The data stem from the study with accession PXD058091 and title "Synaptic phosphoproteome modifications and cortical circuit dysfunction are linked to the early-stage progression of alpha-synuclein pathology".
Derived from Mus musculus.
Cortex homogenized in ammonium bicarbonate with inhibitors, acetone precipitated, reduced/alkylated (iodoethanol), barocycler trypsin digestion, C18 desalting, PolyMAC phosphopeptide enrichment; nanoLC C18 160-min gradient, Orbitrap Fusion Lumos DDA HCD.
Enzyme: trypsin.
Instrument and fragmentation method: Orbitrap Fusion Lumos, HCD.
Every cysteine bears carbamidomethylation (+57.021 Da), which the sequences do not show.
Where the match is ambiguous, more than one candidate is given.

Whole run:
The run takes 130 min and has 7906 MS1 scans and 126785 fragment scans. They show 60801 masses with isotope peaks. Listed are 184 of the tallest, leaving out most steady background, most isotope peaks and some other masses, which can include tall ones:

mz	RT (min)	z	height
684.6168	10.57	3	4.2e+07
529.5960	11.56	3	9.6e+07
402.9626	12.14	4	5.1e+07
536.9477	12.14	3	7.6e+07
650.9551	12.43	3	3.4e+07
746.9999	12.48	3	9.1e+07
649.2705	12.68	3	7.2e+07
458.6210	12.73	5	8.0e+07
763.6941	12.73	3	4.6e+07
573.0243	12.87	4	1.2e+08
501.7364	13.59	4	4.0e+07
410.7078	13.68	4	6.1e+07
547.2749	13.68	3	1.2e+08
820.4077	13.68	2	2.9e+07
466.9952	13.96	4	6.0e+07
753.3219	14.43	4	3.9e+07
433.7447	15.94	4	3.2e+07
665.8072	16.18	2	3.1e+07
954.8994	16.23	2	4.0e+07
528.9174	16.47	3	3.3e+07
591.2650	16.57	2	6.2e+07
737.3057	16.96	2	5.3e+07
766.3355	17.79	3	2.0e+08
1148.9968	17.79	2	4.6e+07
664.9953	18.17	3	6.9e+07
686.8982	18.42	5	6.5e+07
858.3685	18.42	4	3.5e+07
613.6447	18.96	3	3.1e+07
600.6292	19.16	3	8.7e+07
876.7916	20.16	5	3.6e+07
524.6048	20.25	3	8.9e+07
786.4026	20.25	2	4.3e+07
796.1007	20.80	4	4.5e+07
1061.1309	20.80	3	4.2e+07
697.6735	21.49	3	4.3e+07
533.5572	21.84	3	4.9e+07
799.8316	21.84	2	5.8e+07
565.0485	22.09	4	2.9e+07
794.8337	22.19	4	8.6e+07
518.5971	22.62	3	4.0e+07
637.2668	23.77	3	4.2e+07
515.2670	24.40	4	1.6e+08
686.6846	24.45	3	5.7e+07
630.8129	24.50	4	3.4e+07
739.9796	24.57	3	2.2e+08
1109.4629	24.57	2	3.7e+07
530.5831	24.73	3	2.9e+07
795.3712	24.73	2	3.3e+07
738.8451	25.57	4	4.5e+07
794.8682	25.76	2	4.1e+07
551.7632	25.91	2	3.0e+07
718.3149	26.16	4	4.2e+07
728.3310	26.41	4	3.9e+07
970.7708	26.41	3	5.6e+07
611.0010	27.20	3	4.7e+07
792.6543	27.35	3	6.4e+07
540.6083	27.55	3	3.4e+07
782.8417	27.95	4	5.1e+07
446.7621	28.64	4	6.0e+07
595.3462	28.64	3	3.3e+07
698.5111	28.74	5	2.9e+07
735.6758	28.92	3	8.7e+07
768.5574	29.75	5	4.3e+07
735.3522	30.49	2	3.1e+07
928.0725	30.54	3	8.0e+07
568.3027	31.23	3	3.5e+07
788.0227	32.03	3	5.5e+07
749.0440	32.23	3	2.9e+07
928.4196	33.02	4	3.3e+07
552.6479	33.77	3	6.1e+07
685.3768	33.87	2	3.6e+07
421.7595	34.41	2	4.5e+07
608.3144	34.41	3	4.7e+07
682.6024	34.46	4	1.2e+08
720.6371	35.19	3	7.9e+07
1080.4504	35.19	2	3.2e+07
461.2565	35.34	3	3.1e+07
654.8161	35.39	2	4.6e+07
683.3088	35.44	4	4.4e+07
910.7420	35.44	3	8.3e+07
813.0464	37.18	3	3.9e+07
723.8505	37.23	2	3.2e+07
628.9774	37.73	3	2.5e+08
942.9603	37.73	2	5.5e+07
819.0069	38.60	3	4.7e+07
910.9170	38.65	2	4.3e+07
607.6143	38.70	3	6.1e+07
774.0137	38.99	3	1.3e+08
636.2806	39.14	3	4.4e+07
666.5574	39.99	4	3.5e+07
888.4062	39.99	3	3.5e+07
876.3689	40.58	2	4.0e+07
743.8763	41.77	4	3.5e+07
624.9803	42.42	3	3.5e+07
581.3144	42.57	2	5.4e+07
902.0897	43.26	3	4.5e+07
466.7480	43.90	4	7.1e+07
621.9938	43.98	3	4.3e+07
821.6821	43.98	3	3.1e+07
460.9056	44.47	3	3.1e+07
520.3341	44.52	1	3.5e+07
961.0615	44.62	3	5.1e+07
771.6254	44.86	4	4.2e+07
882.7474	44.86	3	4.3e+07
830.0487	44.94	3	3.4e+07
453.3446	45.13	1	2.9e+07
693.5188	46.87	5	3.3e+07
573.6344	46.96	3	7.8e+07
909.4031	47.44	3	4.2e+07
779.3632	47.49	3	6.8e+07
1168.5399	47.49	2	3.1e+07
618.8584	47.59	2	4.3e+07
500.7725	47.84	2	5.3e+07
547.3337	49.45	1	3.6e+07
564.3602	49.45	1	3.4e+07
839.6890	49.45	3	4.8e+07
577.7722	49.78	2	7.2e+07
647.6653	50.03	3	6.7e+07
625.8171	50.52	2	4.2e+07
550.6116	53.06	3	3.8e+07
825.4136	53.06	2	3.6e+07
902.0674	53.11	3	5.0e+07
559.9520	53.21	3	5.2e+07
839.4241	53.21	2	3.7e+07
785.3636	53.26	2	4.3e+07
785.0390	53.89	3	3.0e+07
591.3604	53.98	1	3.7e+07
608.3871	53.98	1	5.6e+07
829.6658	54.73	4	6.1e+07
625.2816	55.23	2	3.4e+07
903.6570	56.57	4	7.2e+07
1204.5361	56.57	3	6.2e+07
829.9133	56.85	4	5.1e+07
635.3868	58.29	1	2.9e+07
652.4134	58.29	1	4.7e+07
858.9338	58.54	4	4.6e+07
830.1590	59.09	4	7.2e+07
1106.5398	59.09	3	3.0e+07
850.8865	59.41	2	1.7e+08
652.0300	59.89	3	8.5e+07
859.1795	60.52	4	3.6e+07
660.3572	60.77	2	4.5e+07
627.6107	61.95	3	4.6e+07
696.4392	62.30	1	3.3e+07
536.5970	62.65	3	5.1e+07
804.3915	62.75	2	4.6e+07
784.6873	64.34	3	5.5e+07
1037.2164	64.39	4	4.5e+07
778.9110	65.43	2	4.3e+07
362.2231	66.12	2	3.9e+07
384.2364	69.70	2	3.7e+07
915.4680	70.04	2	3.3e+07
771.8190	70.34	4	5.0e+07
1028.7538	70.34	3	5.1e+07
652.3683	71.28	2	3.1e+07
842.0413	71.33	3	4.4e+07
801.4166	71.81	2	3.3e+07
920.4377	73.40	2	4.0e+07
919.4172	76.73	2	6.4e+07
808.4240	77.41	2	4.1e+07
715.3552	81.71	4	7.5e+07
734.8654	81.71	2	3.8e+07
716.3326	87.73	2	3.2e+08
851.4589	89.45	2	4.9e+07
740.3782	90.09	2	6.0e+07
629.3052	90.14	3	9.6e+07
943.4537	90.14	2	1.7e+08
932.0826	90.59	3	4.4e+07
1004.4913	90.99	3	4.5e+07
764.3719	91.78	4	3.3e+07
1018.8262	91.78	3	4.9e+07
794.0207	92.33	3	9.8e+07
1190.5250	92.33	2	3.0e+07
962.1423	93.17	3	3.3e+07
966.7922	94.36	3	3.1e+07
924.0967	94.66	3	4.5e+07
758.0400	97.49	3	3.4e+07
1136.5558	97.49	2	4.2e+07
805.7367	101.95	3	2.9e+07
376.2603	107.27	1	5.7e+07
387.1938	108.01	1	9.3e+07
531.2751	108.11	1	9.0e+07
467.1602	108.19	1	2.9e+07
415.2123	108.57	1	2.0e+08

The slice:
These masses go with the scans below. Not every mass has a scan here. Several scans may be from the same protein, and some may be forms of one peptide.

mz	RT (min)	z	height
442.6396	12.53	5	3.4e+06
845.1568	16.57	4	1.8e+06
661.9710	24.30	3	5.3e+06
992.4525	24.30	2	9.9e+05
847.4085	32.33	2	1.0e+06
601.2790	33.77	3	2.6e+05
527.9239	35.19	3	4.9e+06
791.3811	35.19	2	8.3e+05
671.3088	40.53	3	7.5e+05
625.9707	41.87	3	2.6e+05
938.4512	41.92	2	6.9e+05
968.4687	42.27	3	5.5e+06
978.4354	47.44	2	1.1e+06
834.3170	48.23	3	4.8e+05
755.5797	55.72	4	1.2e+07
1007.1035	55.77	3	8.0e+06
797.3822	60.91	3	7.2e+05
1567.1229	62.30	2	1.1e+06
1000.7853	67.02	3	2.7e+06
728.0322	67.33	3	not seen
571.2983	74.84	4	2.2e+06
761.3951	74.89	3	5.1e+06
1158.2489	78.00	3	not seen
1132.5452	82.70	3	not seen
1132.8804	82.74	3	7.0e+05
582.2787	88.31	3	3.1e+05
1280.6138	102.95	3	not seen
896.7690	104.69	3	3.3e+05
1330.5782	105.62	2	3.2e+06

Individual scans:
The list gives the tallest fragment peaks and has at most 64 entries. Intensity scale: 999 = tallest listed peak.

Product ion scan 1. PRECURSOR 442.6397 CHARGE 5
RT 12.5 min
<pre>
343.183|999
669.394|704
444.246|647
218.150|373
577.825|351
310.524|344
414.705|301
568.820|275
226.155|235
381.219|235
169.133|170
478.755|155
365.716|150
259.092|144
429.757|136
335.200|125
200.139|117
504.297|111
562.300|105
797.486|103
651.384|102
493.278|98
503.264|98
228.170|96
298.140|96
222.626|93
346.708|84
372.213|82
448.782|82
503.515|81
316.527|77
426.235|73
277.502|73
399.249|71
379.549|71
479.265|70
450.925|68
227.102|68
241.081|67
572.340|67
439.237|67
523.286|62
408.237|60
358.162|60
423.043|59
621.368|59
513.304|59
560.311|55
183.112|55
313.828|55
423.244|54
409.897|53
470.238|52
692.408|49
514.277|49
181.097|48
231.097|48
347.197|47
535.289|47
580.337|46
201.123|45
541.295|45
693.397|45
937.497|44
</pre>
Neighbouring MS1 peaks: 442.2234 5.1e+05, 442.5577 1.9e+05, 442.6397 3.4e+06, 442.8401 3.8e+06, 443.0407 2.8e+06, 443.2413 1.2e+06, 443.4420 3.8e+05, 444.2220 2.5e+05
Candidates, best first: {"AKSPM[Oxidation]PKSPDEEVKPKPEAK": 0.70, "something unlisted": 0.30}
Annotated peaks: 183.112 = b2-NH3, 200.139 = b2, 201.123 = y2-NH3, 218.150 = y2, 222.626 = y4++, 226.155 = internal PK, 227.102 = internal PE, 228.170 = internal VK, 231.097 = internal EE-CO, 241.081 = internal EE-H2O, 259.092 = internal EE, 298.140 = internal PEA, 335.200 = y6++, 347.197 = y3, 358.162 = internal EEV, 399.249 = y7++, 426.235 = y4-H2O, 444.246 = y4, 448.782 = y8++, 504.297 = y9-H2O++, 513.304 = y9++, 523.286 = internal PKPEA, 560.311 = y15+++, 568.820 = y10-H2O++, 572.340 = y5, 577.825 = y10++, 651.384 = y6-H2O, 669.394 = y6, 692.408 = b7-CH4SO, 797.486 = y7

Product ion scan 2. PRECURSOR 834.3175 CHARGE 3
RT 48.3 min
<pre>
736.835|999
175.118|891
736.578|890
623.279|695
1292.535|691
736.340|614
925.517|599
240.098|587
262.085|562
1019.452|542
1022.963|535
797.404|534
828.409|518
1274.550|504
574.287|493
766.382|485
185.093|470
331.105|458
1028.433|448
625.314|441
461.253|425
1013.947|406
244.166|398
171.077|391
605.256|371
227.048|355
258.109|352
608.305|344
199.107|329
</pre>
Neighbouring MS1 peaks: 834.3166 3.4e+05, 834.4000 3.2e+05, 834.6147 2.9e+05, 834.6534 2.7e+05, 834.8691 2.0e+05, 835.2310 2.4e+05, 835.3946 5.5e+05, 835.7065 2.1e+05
Candidates, best first: {"TCSLGEDIHAS[Phospho]DS[Phospho]SDSAFQSAR": 0.15, "TCS[Phospho]LGEDIHASDS[Phospho]SDSAFQSAR": 0.10, "TCSLGEDIHASDS[Phospho]S[Phospho]DSAFQSAR": 0.10, "TCSLGEDIHAS[Phospho]DSS[Phospho]DSAFQSAR": 0.10, "something unlisted": 0.55}
The doubt is over which residue is modified.
Annotated peaks for the leading candidate: 175.118 = y1, 262.085 = b2, 331.105 = b3-H2O, 766.382 = y7

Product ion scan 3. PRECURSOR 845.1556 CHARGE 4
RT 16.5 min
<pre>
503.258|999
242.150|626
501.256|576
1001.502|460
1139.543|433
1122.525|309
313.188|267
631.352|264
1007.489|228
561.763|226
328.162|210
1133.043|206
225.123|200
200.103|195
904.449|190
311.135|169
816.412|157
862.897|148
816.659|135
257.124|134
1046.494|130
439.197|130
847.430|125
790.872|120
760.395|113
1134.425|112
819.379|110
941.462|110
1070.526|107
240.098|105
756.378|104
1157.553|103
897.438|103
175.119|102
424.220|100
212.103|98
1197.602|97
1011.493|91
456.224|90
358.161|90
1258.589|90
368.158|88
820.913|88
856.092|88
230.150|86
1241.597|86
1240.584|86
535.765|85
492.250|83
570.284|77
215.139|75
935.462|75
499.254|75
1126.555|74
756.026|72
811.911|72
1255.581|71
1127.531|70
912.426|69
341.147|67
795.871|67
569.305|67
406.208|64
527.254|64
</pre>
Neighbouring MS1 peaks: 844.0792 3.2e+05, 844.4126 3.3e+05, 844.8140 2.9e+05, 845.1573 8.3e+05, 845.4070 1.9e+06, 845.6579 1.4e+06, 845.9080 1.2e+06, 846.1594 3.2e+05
Candidates, best first: {"IQAQQQATKPSKEVSGPNETSS[Phospho]PGSEKPSGSR": 0.90}
Annotated peaks: 175.119 = y1, 200.103 = internal QA, 212.103 = internal PN, 225.123 = b2-NH3, 230.150 = internal TK, 242.150 = b2, 257.124 = internal QQ, 313.188 = b3, 328.162 = internal QAQ, 341.147 = internal PNE, 406.208 = y4, 424.220 = y8++, 456.224 = internal QAQQ, 492.250 = y10-H2O++, 499.254 = internal PGSEK, 501.256 = y10++, 503.258 = y5, 535.765 = y11-H3PO4++, 569.305 = b5, 631.352 = y6, 760.395 = y7, 847.430 = y8, 904.449 = y9, 1001.502 = y10, 1070.526 = y11-H3PO4, 1157.553 = y12-H3PO4

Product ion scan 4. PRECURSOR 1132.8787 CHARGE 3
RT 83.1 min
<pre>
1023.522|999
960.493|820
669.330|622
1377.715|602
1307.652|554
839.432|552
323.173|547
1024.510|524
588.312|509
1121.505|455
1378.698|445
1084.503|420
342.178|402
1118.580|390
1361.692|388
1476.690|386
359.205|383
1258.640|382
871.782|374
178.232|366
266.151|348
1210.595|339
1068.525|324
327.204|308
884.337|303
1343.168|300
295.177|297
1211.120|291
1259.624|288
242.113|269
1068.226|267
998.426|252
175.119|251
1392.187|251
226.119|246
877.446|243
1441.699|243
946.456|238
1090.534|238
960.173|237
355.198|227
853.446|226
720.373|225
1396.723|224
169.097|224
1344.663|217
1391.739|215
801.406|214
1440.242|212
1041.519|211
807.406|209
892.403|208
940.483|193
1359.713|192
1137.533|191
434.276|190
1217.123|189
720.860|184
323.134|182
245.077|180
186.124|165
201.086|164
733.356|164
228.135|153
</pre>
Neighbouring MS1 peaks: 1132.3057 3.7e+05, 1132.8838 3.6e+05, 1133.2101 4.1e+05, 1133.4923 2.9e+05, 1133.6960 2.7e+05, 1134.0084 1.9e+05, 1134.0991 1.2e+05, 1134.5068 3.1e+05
Candidates, best first: {"LNNLSPASHLASSS[Phospho]PPPGLPSGLPSGLPSGS[Phospho]PSR isolated at M+1": 0.20, "LNNLS[Phospho]PASHLASSSPPPGLPSGLPSGLPSGS[Phospho]PSR isolated at M+1": 0.15, "LNNLSPASHLASSS[Phospho]PPPGLPSGLPSGLPS[Phospho]GSPSR isolated at M+1": 0.10, "LNNLS[Phospho]PASHLASSSPPPGLPSGLPSGLPS[Phospho]GSPSR isolated at M+1": 0.10, "something unlisted": 0.45}
The doubt is over which residue is modified.
Annotated peaks for the leading candidate: 175.119 = y1, 228.135 = b2, 242.113 = internal PSG, 342.178 = b3, 355.198 = internal GLPS, 359.205 = y3, 669.330 = y7-H3PO4, 839.432 = y9-H3PO4, 960.493 = b20-H3PO4++, 1023.522 = y11-H3PO4, 1090.534 = y23-H3PO4++, 1121.505 = y11, 1361.692 = b14-H3PO4, 1377.715 = y15-H3PO4

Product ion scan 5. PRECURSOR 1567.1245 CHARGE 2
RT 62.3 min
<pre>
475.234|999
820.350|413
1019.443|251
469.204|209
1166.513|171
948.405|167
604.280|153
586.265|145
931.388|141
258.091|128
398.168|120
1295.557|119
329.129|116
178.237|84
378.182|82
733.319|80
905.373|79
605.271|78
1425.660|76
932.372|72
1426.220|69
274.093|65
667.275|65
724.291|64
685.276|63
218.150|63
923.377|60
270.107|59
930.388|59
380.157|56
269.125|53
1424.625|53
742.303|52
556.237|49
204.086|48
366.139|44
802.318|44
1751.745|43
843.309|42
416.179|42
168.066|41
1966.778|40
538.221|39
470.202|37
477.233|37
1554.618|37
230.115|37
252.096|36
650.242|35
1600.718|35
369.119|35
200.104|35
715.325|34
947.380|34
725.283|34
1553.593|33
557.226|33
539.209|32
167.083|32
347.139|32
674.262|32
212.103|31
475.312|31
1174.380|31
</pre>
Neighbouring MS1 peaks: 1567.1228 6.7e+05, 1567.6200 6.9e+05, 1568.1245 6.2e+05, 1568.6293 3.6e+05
Candidates, best first: {"EGTQASEGYFSQS[Phospho]QEEEFAQSEEPCAK": 0.65, "EGTQASEGYFS[Phospho]QSQEEEFAQSEEPCAK": 0.30}
The doubt is over which residue is modified.
Annotated peaks for the leading candidate: 200.104 = internal QA, 212.103 = internal TQ-H2O, 218.150 = y2, 230.115 = internal TQ, 258.091 = internal PC, 270.107 = b3-H2O, 329.129 = internal PCA, 378.182 = y3, 398.168 = b4-H2O, 416.179 = b4, 469.204 = b5-H2O, 475.234 = y4, 556.237 = b6-H2O, 557.226 = b6-NH3, 586.265 = y5-H2O, 604.280 = y5, 685.276 = b7-H2O, 733.319 = y6, 742.303 = b8-H2O, 820.350 = y7, 905.373 = b9-H2O, 923.377 = b9, 930.388 = y8-H2O, 931.388 = y8-NH3, 948.405 = y8, 1019.443 = y9, 1166.513 = y10, 1295.557 = y11

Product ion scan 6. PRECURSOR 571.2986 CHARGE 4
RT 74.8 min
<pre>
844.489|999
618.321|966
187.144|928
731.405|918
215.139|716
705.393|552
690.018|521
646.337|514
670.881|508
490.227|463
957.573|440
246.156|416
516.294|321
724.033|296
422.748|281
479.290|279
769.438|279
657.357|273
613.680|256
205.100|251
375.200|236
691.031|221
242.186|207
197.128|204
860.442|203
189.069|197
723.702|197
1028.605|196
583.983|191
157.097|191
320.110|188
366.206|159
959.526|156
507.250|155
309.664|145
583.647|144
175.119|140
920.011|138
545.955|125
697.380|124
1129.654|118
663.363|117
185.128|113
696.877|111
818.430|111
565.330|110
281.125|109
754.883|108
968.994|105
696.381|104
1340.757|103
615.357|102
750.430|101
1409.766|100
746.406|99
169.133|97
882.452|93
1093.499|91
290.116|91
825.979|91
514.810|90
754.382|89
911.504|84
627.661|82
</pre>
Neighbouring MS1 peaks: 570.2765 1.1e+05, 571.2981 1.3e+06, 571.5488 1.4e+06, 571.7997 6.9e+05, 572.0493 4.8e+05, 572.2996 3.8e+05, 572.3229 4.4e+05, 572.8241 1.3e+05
Candidates, best first: {"LTMGMLKS[Phospho]PNTAILIKDEAR": 0.99}
Annotated peaks: 175.119 = y1, 185.128 = internal AI, 187.144 = a2, 189.069 = internal MG, 197.128 = b2-H2O, 215.139 = b2, 242.186 = internal LK, 246.156 = y2, 290.116 = internal TMG, 309.664 = y5++, 320.110 = internal MGM, 366.206 = y6++, 375.200 = y3, 422.748 = y7++, 479.290 = y8++, 490.227 = y4, 514.810 = y9++, 545.955 = y14+++, 565.330 = y10++, 583.647 = y15+++, 583.983 = y15+++ isotope, 618.321 = y5, 646.337 = y17+++, 670.881 = y12++, 690.018 = y18+++, 705.393 = y13-H3PO4++, 723.702 = y19+++, 724.033 = y19+++ isotope, 731.405 = y6, 754.382 = y13++, 754.883 = y13++ isotope, 769.438 = y14-H3PO4++, 818.430 = y14++, 825.979 = y15-H3PO4++, 844.489 = y7, 920.011 = y17-H3PO4++, 957.573 = y8, 968.994 = y17++, 1028.605 = y9, 1129.654 = y10, 1340.757 = y12, 1409.766 = y13-H3PO4

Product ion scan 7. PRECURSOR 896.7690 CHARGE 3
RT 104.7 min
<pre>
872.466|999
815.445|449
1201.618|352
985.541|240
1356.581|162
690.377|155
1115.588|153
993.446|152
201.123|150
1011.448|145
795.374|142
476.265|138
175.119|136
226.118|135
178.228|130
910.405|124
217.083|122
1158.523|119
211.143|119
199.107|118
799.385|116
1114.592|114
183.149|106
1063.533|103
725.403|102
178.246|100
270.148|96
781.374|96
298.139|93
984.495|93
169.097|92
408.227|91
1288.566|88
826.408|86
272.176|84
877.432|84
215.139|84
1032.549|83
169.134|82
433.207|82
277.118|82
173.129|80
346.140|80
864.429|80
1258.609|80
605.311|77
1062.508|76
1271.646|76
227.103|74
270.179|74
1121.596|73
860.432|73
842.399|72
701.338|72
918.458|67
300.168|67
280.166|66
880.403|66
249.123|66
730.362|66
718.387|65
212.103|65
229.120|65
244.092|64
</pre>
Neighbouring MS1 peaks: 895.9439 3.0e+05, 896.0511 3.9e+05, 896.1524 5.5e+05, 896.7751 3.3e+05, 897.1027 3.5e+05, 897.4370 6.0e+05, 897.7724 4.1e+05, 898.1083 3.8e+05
Candidates, best first: {"KGSLS[Phospho]IEDTFESISELGPLELMGR": 0.60, "KGS[Phospho]LSIEDTFESISELGPLELMGR": 0.40}
The doubt is over which residue is modified.
Annotated peaks for the leading candidate: 169.097 = b2-NH3, 173.129 = internal SL-CO, 175.119 = y1, 183.149 = internal PL-CO, 201.123 = internal SL, 211.143 = internal PL, 217.083 = internal DT, 249.123 = internal TF, 277.118 = b5++, 408.227 = y7++, 476.265 = y4, 605.311 = y5, 718.387 = y6, 795.374 = b7, 815.445 = y7, 872.466 = y8, 910.405 = b8, 985.541 = y9, 993.446 = b9-H2O, 1011.448 = b9, 1114.592 = y10, 1115.588 = y10 isotope, 1158.523 = b10, 1201.618 = y11, 1356.581 = b12-H2O

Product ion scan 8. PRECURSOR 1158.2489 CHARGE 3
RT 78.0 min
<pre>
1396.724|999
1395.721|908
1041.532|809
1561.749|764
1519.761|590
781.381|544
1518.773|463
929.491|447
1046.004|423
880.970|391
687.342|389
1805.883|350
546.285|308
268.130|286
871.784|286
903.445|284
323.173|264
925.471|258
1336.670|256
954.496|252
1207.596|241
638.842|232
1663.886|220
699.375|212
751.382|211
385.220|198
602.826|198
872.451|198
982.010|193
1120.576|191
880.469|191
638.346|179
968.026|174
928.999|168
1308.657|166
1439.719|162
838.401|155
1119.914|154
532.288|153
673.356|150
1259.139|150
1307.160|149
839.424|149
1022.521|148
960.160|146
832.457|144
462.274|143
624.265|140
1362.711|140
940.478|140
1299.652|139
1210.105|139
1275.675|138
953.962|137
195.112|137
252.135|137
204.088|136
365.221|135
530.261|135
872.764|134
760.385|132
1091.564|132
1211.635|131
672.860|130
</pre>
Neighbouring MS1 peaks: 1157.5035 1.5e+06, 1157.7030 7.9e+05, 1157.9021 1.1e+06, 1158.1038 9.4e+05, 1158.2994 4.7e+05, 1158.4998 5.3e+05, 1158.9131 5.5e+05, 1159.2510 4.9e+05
Candidates, best first: {"RLN[Deamidated]NLS[Phospho]PASHLASSSPPPGLPSGLPSGLPSGSPSR": 0.80, "RLNN[Deamidated]LS[Phospho]PASHLASSSPPPGLPSGLPSGLPSGSPSR": 0.05}
Annotated peaks for the leading candidate: 252.135 = y5++, 365.221 = internal PPGL, 385.220 = b3, 462.274 = internal PPPGL, 672.860 = b13-H3PO4++, 673.356 = b13-H3PO4++ isotope, 687.342 = y7, 880.469 = y19++, 880.970 = y19++ isotope, 928.999 = y20++, 1041.532 = y11, 1207.596 = b24-H2O++, 1211.635 = y13, 1299.652 = b26-H2O++, 1308.657 = b26++, 1395.721 = y15, 1396.724 = y15 isotope, 1518.773 = b15-H3PO4

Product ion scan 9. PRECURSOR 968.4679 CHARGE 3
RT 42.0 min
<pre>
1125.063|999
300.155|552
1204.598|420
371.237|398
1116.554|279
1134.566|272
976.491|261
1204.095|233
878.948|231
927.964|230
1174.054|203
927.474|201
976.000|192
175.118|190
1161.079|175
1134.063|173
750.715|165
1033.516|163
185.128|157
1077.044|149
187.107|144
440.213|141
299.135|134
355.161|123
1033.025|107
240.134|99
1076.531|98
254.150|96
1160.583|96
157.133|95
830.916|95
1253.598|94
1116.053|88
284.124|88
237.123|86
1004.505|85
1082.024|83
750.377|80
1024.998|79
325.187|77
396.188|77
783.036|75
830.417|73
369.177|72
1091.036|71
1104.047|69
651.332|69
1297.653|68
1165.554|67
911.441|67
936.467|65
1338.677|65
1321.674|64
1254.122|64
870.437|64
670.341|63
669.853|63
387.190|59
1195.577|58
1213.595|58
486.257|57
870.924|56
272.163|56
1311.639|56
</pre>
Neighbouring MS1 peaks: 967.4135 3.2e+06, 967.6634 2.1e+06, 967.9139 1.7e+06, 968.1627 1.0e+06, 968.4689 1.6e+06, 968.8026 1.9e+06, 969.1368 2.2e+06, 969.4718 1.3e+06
Candidates, best first: {"LADVSAPSGGPPPPHSPYSGPPSRGS[Phospho]PVR": 0.75, "LADVSAPSGGPPPPHSPYSGPPS[Phospho]RGSPVR": 0.10, "LADVSAPSGGPPPPHSPYS[Phospho]GPPSRGSPVR": 0.10, "LADVSAPSGGPPPPHS[Phospho]PYSGPPSRGSPVR": 0.05}
The doubt is over which residue is modified.
Annotated peaks for the leading candidate: 157.133 = a2, 175.118 = y1, 185.128 = b2, 187.107 = internal VS, 272.163 = a3, 299.135 = internal PSGG, 300.155 = b3, 371.237 = y3, 396.188 = internal PSGGP, 486.257 = b5, 669.853 = y13-H3PO4++, 830.417 = y16-H3PO4++, 830.916 = y16-H3PO4++ isotope, 878.948 = y17-H3PO4++, 927.474 = y18-H3PO4++, 936.467 = b20++, 976.000 = y19-H3PO4++, 1004.505 = y20-H3PO4++, 1024.998 = y19++, 1033.025 = y21-H3PO4++, 1033.516 = b22++, 1076.531 = y22-H3PO4++, 1082.024 = y21++, 1125.063 = y23-H3PO4++, 1160.583 = y24-H3PO4++, 1161.079 = y24-H3PO4++ isotope, 1165.554 = y23-NH3++, 1174.054 = y23++, 1204.095 = y25-H3PO4++, 1204.598 = y25-H3PO4++ isotope, 1338.677 = y13-H3PO4

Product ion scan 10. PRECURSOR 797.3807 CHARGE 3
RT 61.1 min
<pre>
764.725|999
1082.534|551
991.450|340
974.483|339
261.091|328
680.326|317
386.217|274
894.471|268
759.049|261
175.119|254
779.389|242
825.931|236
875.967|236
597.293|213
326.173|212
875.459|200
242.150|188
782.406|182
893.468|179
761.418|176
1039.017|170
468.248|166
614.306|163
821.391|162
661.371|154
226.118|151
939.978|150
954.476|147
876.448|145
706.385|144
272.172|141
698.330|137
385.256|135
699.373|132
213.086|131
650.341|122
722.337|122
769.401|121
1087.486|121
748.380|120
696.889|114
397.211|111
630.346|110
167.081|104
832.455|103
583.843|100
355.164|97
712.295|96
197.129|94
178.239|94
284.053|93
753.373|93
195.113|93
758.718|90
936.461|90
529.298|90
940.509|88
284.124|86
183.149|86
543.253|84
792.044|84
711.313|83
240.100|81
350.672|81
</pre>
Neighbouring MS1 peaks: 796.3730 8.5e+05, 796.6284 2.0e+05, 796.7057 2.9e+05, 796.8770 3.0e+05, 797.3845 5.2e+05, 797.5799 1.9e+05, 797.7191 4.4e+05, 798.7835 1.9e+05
Candidates, best first: {"KSES[Phospho]EVEEAAAIIAQRPDNPR": 0.80, "KS[Phospho]ESEVEEAAAIIAQRPDNPR": 0.10}
The doubt is over which residue is modified.
Annotated peaks for the leading candidate: 175.119 = y1, 272.172 = y2, 386.217 = y3, 468.248 = y8-H2O++, 661.371 = y12++, 696.889 = y13++, 761.418 = y14++, 764.725 = precursor-H3PO4+++, 825.931 = y15++, 875.459 = y16++, 875.967 = y16++ isotope, 936.461 = y8-NH3, 939.978 = y17++, 974.483 = y18-H3PO4++, 1039.017 = y19-H3PO4++, 1082.534 = y20-H3PO4++

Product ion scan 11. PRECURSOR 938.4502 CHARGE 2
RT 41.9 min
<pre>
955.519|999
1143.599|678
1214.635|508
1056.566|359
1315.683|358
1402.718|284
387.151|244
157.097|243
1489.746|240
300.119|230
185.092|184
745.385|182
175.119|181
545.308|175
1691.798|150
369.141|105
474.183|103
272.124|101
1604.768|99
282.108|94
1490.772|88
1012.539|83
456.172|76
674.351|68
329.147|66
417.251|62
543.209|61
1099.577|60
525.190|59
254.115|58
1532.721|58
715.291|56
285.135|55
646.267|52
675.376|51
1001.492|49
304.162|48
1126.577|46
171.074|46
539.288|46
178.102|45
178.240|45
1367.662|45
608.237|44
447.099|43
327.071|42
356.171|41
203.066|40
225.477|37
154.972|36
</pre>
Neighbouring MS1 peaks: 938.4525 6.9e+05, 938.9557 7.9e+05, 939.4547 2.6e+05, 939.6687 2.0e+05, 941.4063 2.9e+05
Candidates, best first: {"SPSDSSTASTPIAEQIER": 0.99}
Annotated peaks: 157.097 = a2, 175.119 = y1, 185.092 = b2, 203.066 = internal SD, 254.115 = b3-H2O, 272.124 = b3, 282.108 = internal PSD-H2O, 300.119 = internal PSD, 304.162 = y2, 329.147 = internal AEQ, 369.141 = b4-H2O, 387.151 = b4, 456.172 = b5-H2O, 474.183 = b5, 543.209 = b6-H2O, 545.308 = y4, 674.351 = y5, 715.291 = b8-H2O, 745.385 = y6, 955.519 = y8, 1056.566 = y9, 1126.577 = y10-NH3, 1143.599 = y10, 1214.635 = y11, 1315.683 = y12, 1402.718 = y13, 1489.746 = y14, 1604.768 = y15, 1691.798 = y16

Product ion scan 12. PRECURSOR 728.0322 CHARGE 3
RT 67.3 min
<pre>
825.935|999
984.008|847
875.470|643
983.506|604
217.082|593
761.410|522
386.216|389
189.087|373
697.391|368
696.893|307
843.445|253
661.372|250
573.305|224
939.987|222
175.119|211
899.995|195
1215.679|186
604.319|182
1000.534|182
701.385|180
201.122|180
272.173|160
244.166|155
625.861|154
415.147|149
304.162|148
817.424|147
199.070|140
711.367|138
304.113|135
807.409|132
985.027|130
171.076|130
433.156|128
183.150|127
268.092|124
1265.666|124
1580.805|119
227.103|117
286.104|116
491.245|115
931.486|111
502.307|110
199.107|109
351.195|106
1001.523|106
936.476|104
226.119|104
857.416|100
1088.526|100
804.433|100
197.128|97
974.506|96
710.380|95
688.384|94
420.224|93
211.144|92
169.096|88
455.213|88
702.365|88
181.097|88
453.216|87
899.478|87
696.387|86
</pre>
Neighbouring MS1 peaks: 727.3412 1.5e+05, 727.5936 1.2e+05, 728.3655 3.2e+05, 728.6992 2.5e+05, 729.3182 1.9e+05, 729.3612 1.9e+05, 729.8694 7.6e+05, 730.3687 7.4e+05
Candidates, best first: {"SESEVEEAAAIIAQRPDNPR": 0.99}
Annotated peaks: 175.119 = y1, 189.087 = a2, 199.070 = b2-H2O, 217.082 = b2, 272.173 = y2, 286.104 = b3-H2O, 304.113 = b3, 386.216 = y3, 415.147 = b4-H2O, 433.156 = b4, 625.861 = y11++, 661.372 = y12++, 688.384 = y13-NH3++, 696.893 = y13++, 697.391 = y13++ isotope, 761.410 = y14++, 817.424 = y15-NH3++, 825.935 = y15++, 875.470 = y16++, 931.486 = y17-NH3++, 936.476 = y8-NH3, 939.987 = y17++, 974.506 = y18-H2O++, 983.506 = y18++, 984.008 = y18++ isotope

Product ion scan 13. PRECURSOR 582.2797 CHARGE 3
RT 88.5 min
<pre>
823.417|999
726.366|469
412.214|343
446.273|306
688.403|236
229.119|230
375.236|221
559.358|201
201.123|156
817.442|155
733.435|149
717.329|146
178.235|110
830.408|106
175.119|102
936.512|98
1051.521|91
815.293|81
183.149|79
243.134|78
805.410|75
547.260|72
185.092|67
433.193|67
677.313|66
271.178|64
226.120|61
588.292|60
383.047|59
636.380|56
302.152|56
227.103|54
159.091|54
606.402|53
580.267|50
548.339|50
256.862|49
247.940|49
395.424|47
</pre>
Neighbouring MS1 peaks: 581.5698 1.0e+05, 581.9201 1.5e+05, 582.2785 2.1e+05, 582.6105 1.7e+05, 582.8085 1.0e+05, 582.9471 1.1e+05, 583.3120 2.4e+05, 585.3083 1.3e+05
Candidates, best first: {"S[Phospho]KSMTAELEELASIR": 0.40, "SKS[Phospho]MTAELEELASIR": 0.40, "SKSMT[Phospho]AELEELASIR": 0.20}
The doubt is over which residue is modified.
Annotated peaks for the leading candidate: 175.119 = y1, 271.178 = y2-NH3, 375.236 = y3, 446.273 = y4, 559.358 = y5, 688.403 = y6, 717.329 = b7-H3PO4, 815.293 = b7, 817.442 = y7, 830.408 = b8-H3PO4

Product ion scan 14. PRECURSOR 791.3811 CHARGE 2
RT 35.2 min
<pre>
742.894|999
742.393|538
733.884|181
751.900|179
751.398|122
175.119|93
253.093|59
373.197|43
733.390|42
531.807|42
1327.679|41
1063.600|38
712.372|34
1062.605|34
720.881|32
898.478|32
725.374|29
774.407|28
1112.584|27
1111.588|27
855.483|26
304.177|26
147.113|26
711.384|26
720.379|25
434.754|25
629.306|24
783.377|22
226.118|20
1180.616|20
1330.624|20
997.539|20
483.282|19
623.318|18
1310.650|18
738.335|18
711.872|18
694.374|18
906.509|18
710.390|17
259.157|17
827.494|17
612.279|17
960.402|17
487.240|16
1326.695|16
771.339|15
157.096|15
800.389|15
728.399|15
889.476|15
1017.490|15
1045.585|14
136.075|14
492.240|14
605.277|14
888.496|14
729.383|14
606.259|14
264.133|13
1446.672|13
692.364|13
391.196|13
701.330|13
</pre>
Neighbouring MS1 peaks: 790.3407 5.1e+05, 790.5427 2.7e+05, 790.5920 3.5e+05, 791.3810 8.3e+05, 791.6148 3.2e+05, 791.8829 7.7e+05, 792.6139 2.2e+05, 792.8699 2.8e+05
Candidates, best first: {"RFS[Phospho]NVGLVHTSER": 0.99}
Annotated peaks: 175.119 = y1, 304.177 = b2, 373.197 = b3-H3PO4, 391.196 = y3, 487.240 = b4-H3PO4, 492.240 = y4, 612.279 = y5-NH3, 629.306 = y5, 742.393 = precursor-H3PO4++, 855.483 = b8-H3PO4, 898.478 = y8, 997.539 = y9, 1111.588 = y10, 1112.584 = y10 isotope, 1180.616 = b11-H3PO4, 1327.679 = y12-H3PO4

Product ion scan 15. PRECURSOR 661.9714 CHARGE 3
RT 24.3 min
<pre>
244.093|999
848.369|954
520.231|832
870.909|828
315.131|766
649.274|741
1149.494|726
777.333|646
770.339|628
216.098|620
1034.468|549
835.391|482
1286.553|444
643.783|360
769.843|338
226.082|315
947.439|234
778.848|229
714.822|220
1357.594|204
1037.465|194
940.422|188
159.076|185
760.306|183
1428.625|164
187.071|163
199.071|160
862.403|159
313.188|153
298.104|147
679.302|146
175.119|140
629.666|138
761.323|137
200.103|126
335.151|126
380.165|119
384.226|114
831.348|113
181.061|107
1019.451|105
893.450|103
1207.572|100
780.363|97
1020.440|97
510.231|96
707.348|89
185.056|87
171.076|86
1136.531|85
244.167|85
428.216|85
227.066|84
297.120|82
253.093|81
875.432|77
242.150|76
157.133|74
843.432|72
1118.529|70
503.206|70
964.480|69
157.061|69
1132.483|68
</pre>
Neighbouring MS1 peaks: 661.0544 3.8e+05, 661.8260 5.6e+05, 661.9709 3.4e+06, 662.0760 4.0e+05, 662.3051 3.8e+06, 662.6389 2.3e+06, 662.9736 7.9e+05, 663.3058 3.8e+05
Candidates, best first: {"NEAIQAAHDSVAQEGQCR": 0.99}
Annotated peaks: 159.076 = internal EG-CO, 175.119 = y1, 187.071 = internal EG, 200.103 = internal QA, 216.098 = a2, 226.082 = b2-H2O, 227.066 = b2-NH3, 242.150 = internal IQ, 244.093 = b2, 253.093 = internal HD, 297.120 = b3-H2O, 298.104 = b3-NH3, 313.188 = internal AIQ, 315.131 = b3, 335.151 = y2, 380.165 = y6-H2O++, 384.226 = internal AIQA, 428.216 = b4, 503.206 = y4-NH3, 510.231 = b10-H2O++, 520.231 = y4, 643.783 = y11++, 649.274 = y5, 679.302 = y12++, 714.822 = y13++, 760.306 = y6-NH3, 769.843 = y14-H2O++, 770.339 = y14-NH3++, 777.333 = y6, 778.848 = y14++, 831.348 = y7-NH3, 848.369 = y7, 862.403 = y16-NH3++, 870.909 = y16++, 947.439 = y8, 1019.451 = b10-H2O, 1020.440 = b10-NH3, 1034.468 = y9, 1037.465 = b10, 1118.529 = b11-H2O, 1136.531 = b11, 1149.494 = y10, 1207.572 = b12, 1286.553 = y11, 1357.594 = y12, 1428.625 = y13

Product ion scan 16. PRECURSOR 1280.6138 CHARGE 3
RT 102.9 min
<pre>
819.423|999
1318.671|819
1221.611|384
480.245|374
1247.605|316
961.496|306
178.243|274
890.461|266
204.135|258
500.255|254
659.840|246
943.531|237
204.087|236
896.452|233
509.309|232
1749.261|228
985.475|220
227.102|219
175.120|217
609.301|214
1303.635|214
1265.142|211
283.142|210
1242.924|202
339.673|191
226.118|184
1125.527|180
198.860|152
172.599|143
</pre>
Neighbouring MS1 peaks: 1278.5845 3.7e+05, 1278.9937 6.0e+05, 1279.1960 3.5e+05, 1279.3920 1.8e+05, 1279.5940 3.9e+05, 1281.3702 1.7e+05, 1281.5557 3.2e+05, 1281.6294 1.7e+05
Candidates, best first: {"IADFGFSNLFTPGQLLKTWCGS[Phospho]PPYAAPELFEGK isolated at M+1": 0.25, "IADFGFSNLFT[Phospho]PGQLLKTWCGSPPYAAPELFEGK isolated at M+1": 0.20, "IADFGFSNLFTPGQLLKT[Phospho]WCGSPPYAAPELFEGK isolated at M+1": 0.05, "something unlisted": 0.50}
The doubt is over which residue is modified.
Annotated peaks for the leading candidate: 204.135 = y2, 227.102 = internal PE, 283.142 = internal PGQ, 480.245 = y4, 509.309 = internal PGQLL, 659.840 = y12++, 819.423 = y7, 890.461 = y8, 961.496 = y9, 1221.611 = y11, 1247.605 = precursor-H3PO4+++, 1318.671 = y12

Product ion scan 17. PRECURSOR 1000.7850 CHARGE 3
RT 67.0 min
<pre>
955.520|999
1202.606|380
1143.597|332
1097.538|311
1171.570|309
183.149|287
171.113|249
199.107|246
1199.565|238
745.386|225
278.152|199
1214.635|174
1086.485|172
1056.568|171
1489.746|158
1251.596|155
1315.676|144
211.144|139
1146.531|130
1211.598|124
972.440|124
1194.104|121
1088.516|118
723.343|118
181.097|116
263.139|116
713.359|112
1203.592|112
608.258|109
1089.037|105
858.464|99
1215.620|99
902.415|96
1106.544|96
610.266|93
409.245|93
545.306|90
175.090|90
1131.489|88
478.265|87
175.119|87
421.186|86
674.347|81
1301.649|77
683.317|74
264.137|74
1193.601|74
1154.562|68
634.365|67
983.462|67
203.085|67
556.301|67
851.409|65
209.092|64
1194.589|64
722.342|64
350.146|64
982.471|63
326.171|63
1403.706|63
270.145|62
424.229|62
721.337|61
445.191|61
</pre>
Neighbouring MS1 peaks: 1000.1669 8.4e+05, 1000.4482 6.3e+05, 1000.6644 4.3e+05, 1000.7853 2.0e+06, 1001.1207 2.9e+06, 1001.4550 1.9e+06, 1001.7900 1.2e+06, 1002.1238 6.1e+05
Candidates, best first: {"MAPT[Phospho]PIPTRS[Phospho]PSDSSTASTPIAEQIER": 0.25, "MAPTPIPTRS[Phospho]PS[Phospho]DSSTASTPIAEQIER": 0.25, "MAPTPIPT[Phospho]RS[Phospho]PSDSSTASTPIAEQIER": 0.20, "something unlisted": 0.30}
The doubt is over which residue is modified.
Annotated peaks for the leading candidate: 175.090 = a2, 175.119 = y1, 203.085 = b2, 409.245 = internal PIPT, 478.265 = y8++, 545.306 = y4, 674.347 = y5, 745.386 = y6, 858.464 = y7, 955.520 = y8, 1056.568 = y9, 1106.544 = y21-H3PO4++, 1143.597 = y10, 1146.531 = y21-H2O++, 1214.635 = y11, 1251.596 = y23-H2O++, 1315.676 = y12, 1489.746 = y14

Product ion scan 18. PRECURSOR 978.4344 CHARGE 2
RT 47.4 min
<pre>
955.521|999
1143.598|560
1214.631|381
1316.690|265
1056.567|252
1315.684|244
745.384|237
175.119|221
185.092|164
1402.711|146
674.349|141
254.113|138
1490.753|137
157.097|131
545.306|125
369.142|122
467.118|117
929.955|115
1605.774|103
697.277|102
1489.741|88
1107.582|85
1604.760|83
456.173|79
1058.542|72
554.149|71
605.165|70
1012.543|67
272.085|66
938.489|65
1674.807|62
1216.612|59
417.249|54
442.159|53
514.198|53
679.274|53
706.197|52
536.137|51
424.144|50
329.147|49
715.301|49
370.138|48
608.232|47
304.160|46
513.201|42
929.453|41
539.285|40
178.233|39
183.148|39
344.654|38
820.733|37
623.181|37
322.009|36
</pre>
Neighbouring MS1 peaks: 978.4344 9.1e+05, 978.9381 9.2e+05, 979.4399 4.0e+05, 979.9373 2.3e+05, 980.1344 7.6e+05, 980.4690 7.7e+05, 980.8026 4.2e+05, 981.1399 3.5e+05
Relative to scan 11, this peptide measures about 79.97 Da heavier. Recurring here: scan 11's y8, y9, y10, y11, y12, y13, y14 and y15. Shifted by that mass: that scan's b4 to 467.118, b5 to 554.149.
Candidates, best first: {"SPS[Phospho]DSSTASTPIAEQIER": 0.95, "S[Phospho]PSDSSTASTPIAEQIER": 0.05}
The doubt is over which residue is modified.
Annotated peaks for the leading candidate: 157.097 = a2, 175.119 = y1, 185.092 = b2, 254.113 = b3-H3PO4, 304.160 = y2, 329.147 = internal AEQ, 369.142 = b4-H3PO4, 417.249 = y3, 456.173 = b5-H3PO4, 467.118 = b4, 536.137 = b5-H2O, 539.285 = internal PIAEQ, 545.306 = y4, 554.149 = b5, 674.349 = y5, 745.384 = y6, 929.453 = precursor-H3PO4++, 938.489 = y8-NH3, 955.521 = y8, 1056.567 = y9, 1143.598 = y10, 1214.631 = y11, 1315.684 = y12, 1316.690 = y12 isotope, 1402.711 = y13, 1489.741 = y14, 1490.753 = y14 isotope, 1604.760 = y15, 1605.774 = y15 isotope

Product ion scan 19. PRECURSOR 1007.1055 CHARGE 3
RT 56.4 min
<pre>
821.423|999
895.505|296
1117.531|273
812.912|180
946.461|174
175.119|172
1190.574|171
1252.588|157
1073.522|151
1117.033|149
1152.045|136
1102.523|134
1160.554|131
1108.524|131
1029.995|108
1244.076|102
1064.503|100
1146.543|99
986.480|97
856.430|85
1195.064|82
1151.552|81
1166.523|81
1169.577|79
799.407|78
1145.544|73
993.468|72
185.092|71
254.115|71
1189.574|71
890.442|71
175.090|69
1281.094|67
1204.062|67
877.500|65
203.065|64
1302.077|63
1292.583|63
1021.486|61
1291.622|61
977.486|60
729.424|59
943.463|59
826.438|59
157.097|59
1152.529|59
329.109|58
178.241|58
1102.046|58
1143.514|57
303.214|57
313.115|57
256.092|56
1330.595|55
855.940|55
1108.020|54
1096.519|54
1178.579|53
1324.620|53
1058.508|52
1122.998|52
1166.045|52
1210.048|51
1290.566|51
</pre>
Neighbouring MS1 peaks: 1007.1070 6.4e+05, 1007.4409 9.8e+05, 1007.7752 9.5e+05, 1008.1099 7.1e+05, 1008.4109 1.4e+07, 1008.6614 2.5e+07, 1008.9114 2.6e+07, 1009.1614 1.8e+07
Candidates, best first: {"ASDSGPSSSSSSSSS[Phospho]PPRTPFPYITCHR": 0.85, "ASDSGPSSSSSS[Phospho]SSSPPRTPFPYITCHR": 0.05}
The doubt is over which residue is modified.
Annotated peaks for the leading candidate: 157.097 = internal PS-CO, 175.119 = y1, 185.092 = internal PS, 203.065 = internal SD, 256.092 = b3-H2O, 812.912 = y13-NH3++, 821.423 = y13++, 946.461 = y7, 986.480 = y17-H3PO4++, 1029.995 = y18-H3PO4++, 1073.522 = y19-H3PO4++, 1117.033 = y20-H3PO4++, 1117.531 = y20-H3PO4++ isotope, 1160.554 = y21-H3PO4++, 1190.574 = y9, 1204.062 = y22-H3PO4++, 1252.588 = y23-H3PO4++, 1281.094 = y24-H3PO4++, 1291.622 = y10, 1324.620 = y25-H3PO4++

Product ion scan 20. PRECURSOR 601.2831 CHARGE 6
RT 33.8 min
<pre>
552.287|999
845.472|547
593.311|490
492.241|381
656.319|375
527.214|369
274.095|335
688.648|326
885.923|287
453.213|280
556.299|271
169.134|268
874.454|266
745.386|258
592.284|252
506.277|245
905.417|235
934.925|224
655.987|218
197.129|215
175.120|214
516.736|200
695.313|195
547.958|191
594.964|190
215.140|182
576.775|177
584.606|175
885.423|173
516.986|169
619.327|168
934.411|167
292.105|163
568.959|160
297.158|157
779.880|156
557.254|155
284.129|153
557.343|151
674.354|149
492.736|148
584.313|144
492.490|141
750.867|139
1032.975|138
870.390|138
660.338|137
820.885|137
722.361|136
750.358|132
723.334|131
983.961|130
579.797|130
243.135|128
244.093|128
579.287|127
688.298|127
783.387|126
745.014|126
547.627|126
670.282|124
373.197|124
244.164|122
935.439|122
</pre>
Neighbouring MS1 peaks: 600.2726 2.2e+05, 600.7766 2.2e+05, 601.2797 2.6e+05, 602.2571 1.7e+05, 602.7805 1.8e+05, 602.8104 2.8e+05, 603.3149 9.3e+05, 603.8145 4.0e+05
Candidates, best first: {"ASAPRPPPAPADGADPAPVEESEARPDGEGS[Phospho]PSKGR": 0.25, "ASAPRPPPAPADGADPAPVEES[Phospho]EARPDGEGSPSKGR": 0.20, "ASAPRPPPAPADGADPAPVEESEARPDGEGSPS[Phospho]KGR": 0.10, "something unlisted": 0.45}
The doubt is over which residue is modified.
Annotated peaks for the leading candidate: 175.120 = y1, 593.311 = b13++, 688.648 = y19+++, 845.472 = b9, 885.423 = y17-H3PO4++, 885.923 = y17-H3PO4++ isotope, 934.411 = y17++

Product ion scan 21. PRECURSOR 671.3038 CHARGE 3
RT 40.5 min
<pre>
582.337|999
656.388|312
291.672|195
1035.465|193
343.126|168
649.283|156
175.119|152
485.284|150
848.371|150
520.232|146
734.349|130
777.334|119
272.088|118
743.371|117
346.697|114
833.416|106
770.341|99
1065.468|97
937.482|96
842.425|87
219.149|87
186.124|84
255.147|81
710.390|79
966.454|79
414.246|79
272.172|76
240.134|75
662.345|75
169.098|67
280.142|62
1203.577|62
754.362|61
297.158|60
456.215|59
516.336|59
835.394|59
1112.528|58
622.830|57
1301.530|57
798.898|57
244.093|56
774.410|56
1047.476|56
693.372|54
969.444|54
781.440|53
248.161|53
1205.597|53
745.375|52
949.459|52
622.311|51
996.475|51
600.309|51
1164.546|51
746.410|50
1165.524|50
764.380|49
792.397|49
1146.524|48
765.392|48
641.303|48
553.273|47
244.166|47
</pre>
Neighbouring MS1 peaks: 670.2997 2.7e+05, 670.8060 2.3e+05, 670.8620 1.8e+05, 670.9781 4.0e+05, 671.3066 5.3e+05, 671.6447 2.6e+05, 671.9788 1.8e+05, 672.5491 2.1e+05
Relative to scan 15, this peptide measures about 28.00 Da heavier. Recurring here: that scan's y1, y4, y5, y6 and y7. Moved by the same mass: that scan's b2 to 272.088, b3 to 343.126, b4 to 456.215, b10 to 1065.468, b11 to 1164.546.
Candidates, best first: {"[Formyl]-NEAIQAAHDSVAQEGQCR": 0.85, "something unlisted": 0.15}
Annotated peaks: 175.119 = y1, 244.093 = a2, 272.088 = b2, 280.142 = internal AAH, 343.126 = b3, 456.215 = b4, 520.232 = y4, 649.283 = y5, 770.341 = y14-NH3++, 777.334 = y6, 835.394 = y15++, 848.371 = y7, 1065.468 = b10, 1146.524 = b11-H2O, 1164.546 = b11

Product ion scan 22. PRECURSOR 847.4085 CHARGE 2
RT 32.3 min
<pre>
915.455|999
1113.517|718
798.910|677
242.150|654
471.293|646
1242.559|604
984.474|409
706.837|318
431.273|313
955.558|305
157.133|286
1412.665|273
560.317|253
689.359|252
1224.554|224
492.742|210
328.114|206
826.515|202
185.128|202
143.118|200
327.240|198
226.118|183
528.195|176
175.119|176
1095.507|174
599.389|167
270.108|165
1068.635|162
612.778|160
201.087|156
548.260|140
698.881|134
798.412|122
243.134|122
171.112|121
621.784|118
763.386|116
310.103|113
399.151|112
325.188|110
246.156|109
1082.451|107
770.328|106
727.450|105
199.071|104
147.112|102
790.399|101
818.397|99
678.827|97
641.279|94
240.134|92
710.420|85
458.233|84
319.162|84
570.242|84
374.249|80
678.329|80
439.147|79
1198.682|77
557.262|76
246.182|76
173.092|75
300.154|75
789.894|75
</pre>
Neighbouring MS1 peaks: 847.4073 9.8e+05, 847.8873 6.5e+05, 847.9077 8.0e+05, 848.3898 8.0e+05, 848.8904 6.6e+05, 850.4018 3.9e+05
Candidates, best first: {"AES[Phospho]EELEVQKPQVK": 0.99}
Annotated peaks: 147.112 = y1, 173.092 = a2, 201.087 = b2, 246.182 = y2, 270.108 = b3-H3PO4, 325.188 = internal PQV, 399.151 = b4-H3PO4, 471.293 = y4, 528.195 = b5-H3PO4, 599.389 = y5, 641.279 = b6-H3PO4, 710.420 = y6-NH3, 727.450 = y6, 770.328 = b7-H3PO4, 798.412 = precursor-H3PO4++, 826.515 = y7, 955.558 = y8, 1068.635 = y9

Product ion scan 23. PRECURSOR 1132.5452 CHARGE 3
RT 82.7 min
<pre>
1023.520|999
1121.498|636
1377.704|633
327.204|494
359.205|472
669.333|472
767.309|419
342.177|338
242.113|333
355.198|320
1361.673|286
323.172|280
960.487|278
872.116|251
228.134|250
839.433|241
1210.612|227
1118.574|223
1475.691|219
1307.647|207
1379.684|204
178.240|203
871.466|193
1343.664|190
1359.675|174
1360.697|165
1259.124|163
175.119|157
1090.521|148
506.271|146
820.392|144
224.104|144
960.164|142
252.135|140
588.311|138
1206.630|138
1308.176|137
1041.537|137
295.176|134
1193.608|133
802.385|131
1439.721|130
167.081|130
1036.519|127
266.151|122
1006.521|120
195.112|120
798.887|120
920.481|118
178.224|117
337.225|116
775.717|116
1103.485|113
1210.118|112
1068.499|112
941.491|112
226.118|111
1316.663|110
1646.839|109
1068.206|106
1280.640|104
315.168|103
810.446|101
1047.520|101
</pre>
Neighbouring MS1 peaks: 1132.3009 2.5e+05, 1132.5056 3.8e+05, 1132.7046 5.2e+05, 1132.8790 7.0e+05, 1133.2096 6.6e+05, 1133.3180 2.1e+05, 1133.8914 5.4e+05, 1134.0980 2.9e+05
Candidates, best first: {"LNNLS[Phospho]PASHLASSSPPPGLPSGLPSGLPSGS[Phospho]PSR": 0.45, "LNNLSPASHLASSS[Phospho]PPPGLPSGLPSGLPSGS[Phospho]PSR": 0.15, "LNNLS[Phospho]PASHLASSSPPPGLPSGLPSGLPS[Phospho]GSPSR": 0.10, "LNNLSPASHLAS[Phospho]SSPPPGLPSGLPSGLPSGS[Phospho]PSR": 0.05, "something unlisted": 0.25}
The doubt is over which residue is modified.
Annotated peaks for the leading candidate: 175.119 = y1, 195.112 = internal PP, 224.104 = internal PSG-H2O, 228.134 = b2, 242.113 = internal PSG, 252.135 = internal PPG, 342.177 = b3, 355.198 = internal GLPS, 359.205 = y3, 506.271 = internal PASHL, 669.333 = y7-H3PO4, 767.309 = y7, 839.433 = y9-H3PO4, 871.466 = y19-H3PO4++, 1023.520 = y11-H3PO4, 1090.521 = y23-H2O++, 1103.485 = y11-H2O, 1121.498 = y11, 1361.673 = b14-H3PO4, 1377.704 = y15-H3PO4, 1475.691 = y15

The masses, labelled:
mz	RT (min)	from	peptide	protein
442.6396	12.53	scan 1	AKSPM[Oxidation]PKSPDEEVKPKPEAK (uncertain)	-
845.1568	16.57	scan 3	IQAQQQATKPSKEVSGPNETSS[Phospho]PGSEKPSGSR	Srcin1
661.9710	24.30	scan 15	NEAIQAAHDSVAQEGQCR	Uchl1
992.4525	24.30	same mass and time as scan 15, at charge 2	NEAIQAAHDSVAQEGQCR	Uchl1
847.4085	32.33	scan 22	AES[Phospho]EELEVQKPQVK	Srcin1
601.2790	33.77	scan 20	ASAPRPPPAPADGADPAPVEESEARPDGEGS[Phospho]PSKGR (only a guess)	Bcr, if the peptide is right
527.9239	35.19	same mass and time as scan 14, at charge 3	RFS[Phospho]NVGLVHTSER	Srcin1
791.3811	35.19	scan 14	RFS[Phospho]NVGLVHTSER	Srcin1
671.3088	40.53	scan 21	[Formyl]-NEAIQAAHDSVAQEGQCR	Uchl1
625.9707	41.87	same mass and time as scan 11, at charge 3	SPSDSSTASTPIAEQIER	Dbn1
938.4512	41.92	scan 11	SPSDSSTASTPIAEQIER	Dbn1
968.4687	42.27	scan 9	LADVSAPSGGPPPPHSPYSGPPSRGS[Phospho]PVR (site uncertain)	Srcin1
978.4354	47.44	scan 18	SPS[Phospho]DSSTASTPIAEQIER (site uncertain)	Dbn1
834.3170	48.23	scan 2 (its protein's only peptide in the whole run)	TCSLGEDIHAS[Phospho]DS[Phospho]SDSAFQSAR (only a guess)	Prickle1, if the peptide is right (rests on one peptide)
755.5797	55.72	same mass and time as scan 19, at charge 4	ASDSGPSSSSSSSSS[Phospho]PPRTPFPYITCHR (site uncertain)	Dbn1
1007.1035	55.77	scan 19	ASDSGPSSSSSSSSS[Phospho]PPRTPFPYITCHR (site uncertain)	Dbn1
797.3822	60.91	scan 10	KSES[Phospho]EVEEAAAIIAQRPDNPR (site uncertain)	Dbn1
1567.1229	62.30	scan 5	EGTQASEGYFSQS[Phospho]QEEEFAQSEEPCAK (site uncertain)	Dbn1
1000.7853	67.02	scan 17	MAPT[Phospho]PIPTRS[Phospho]PSDSSTASTPIAEQIER (only a guess)	Dbn1, if the peptide is right
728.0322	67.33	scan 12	SESEVEEAAAIIAQRPDNPR	Dbn1
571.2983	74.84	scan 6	LTMGMLKS[Phospho]PNTAILIKDEAR	Srcin1
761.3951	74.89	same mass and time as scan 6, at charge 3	LTMGMLKS[Phospho]PNTAILIKDEAR	Srcin1
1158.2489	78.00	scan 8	RLN[Deamidated]NLS[Phospho]PASHLASSSPPPGLPSGLPSGLPSGSPSR (uncertain)	Srcin1
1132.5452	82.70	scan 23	LNNLS[Phospho]PASHLASSSPPPGLPSGLPSGLPSGS[Phospho]PSR (only a guess)	Srcin1, if the peptide is right
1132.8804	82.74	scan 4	LNNLSPASHLASSS[Phospho]PPPGLPSGLPSGLPSGS[Phospho]PSR isolated at M+1 (only a guess)	Srcin1, if the peptide is right
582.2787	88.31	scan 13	S[Phospho]KSMTAELEELASIR (site uncertain)	Shank3
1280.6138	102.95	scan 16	IADFGFSNLFTPGQLLKTWCGS[Phospho]PPYAAPELFEGK isolated at M+1 (only a guess)	Sik3, if the peptide is right
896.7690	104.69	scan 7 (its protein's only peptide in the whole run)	KGSLS[Phospho]IEDTFESISELGPLELMGR (site uncertain)	Syt12 (rests on one peptide)
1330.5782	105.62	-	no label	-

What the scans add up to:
- Scans 3, 6, 8, 9, 14 and 22: 6 peptides of SRC kinase signaling inhibitor 1 (Srcin1, Q9QWI6). These scans cover residues 77-89, 286-305, 361-395, 544-572, 1108-1121 and 1201-1232 of its 1250 residues. Scans 4 and 23 may belong here too.
- Scans 5, 10, 11, 12, 18 and 19: 5 peptides of Drebrin (Dbn1, Q9QXS6). These scans cover residues 271-291, 330-357, 385-402 and 646-672 of its 706 residues. Scan 17 may belong here too.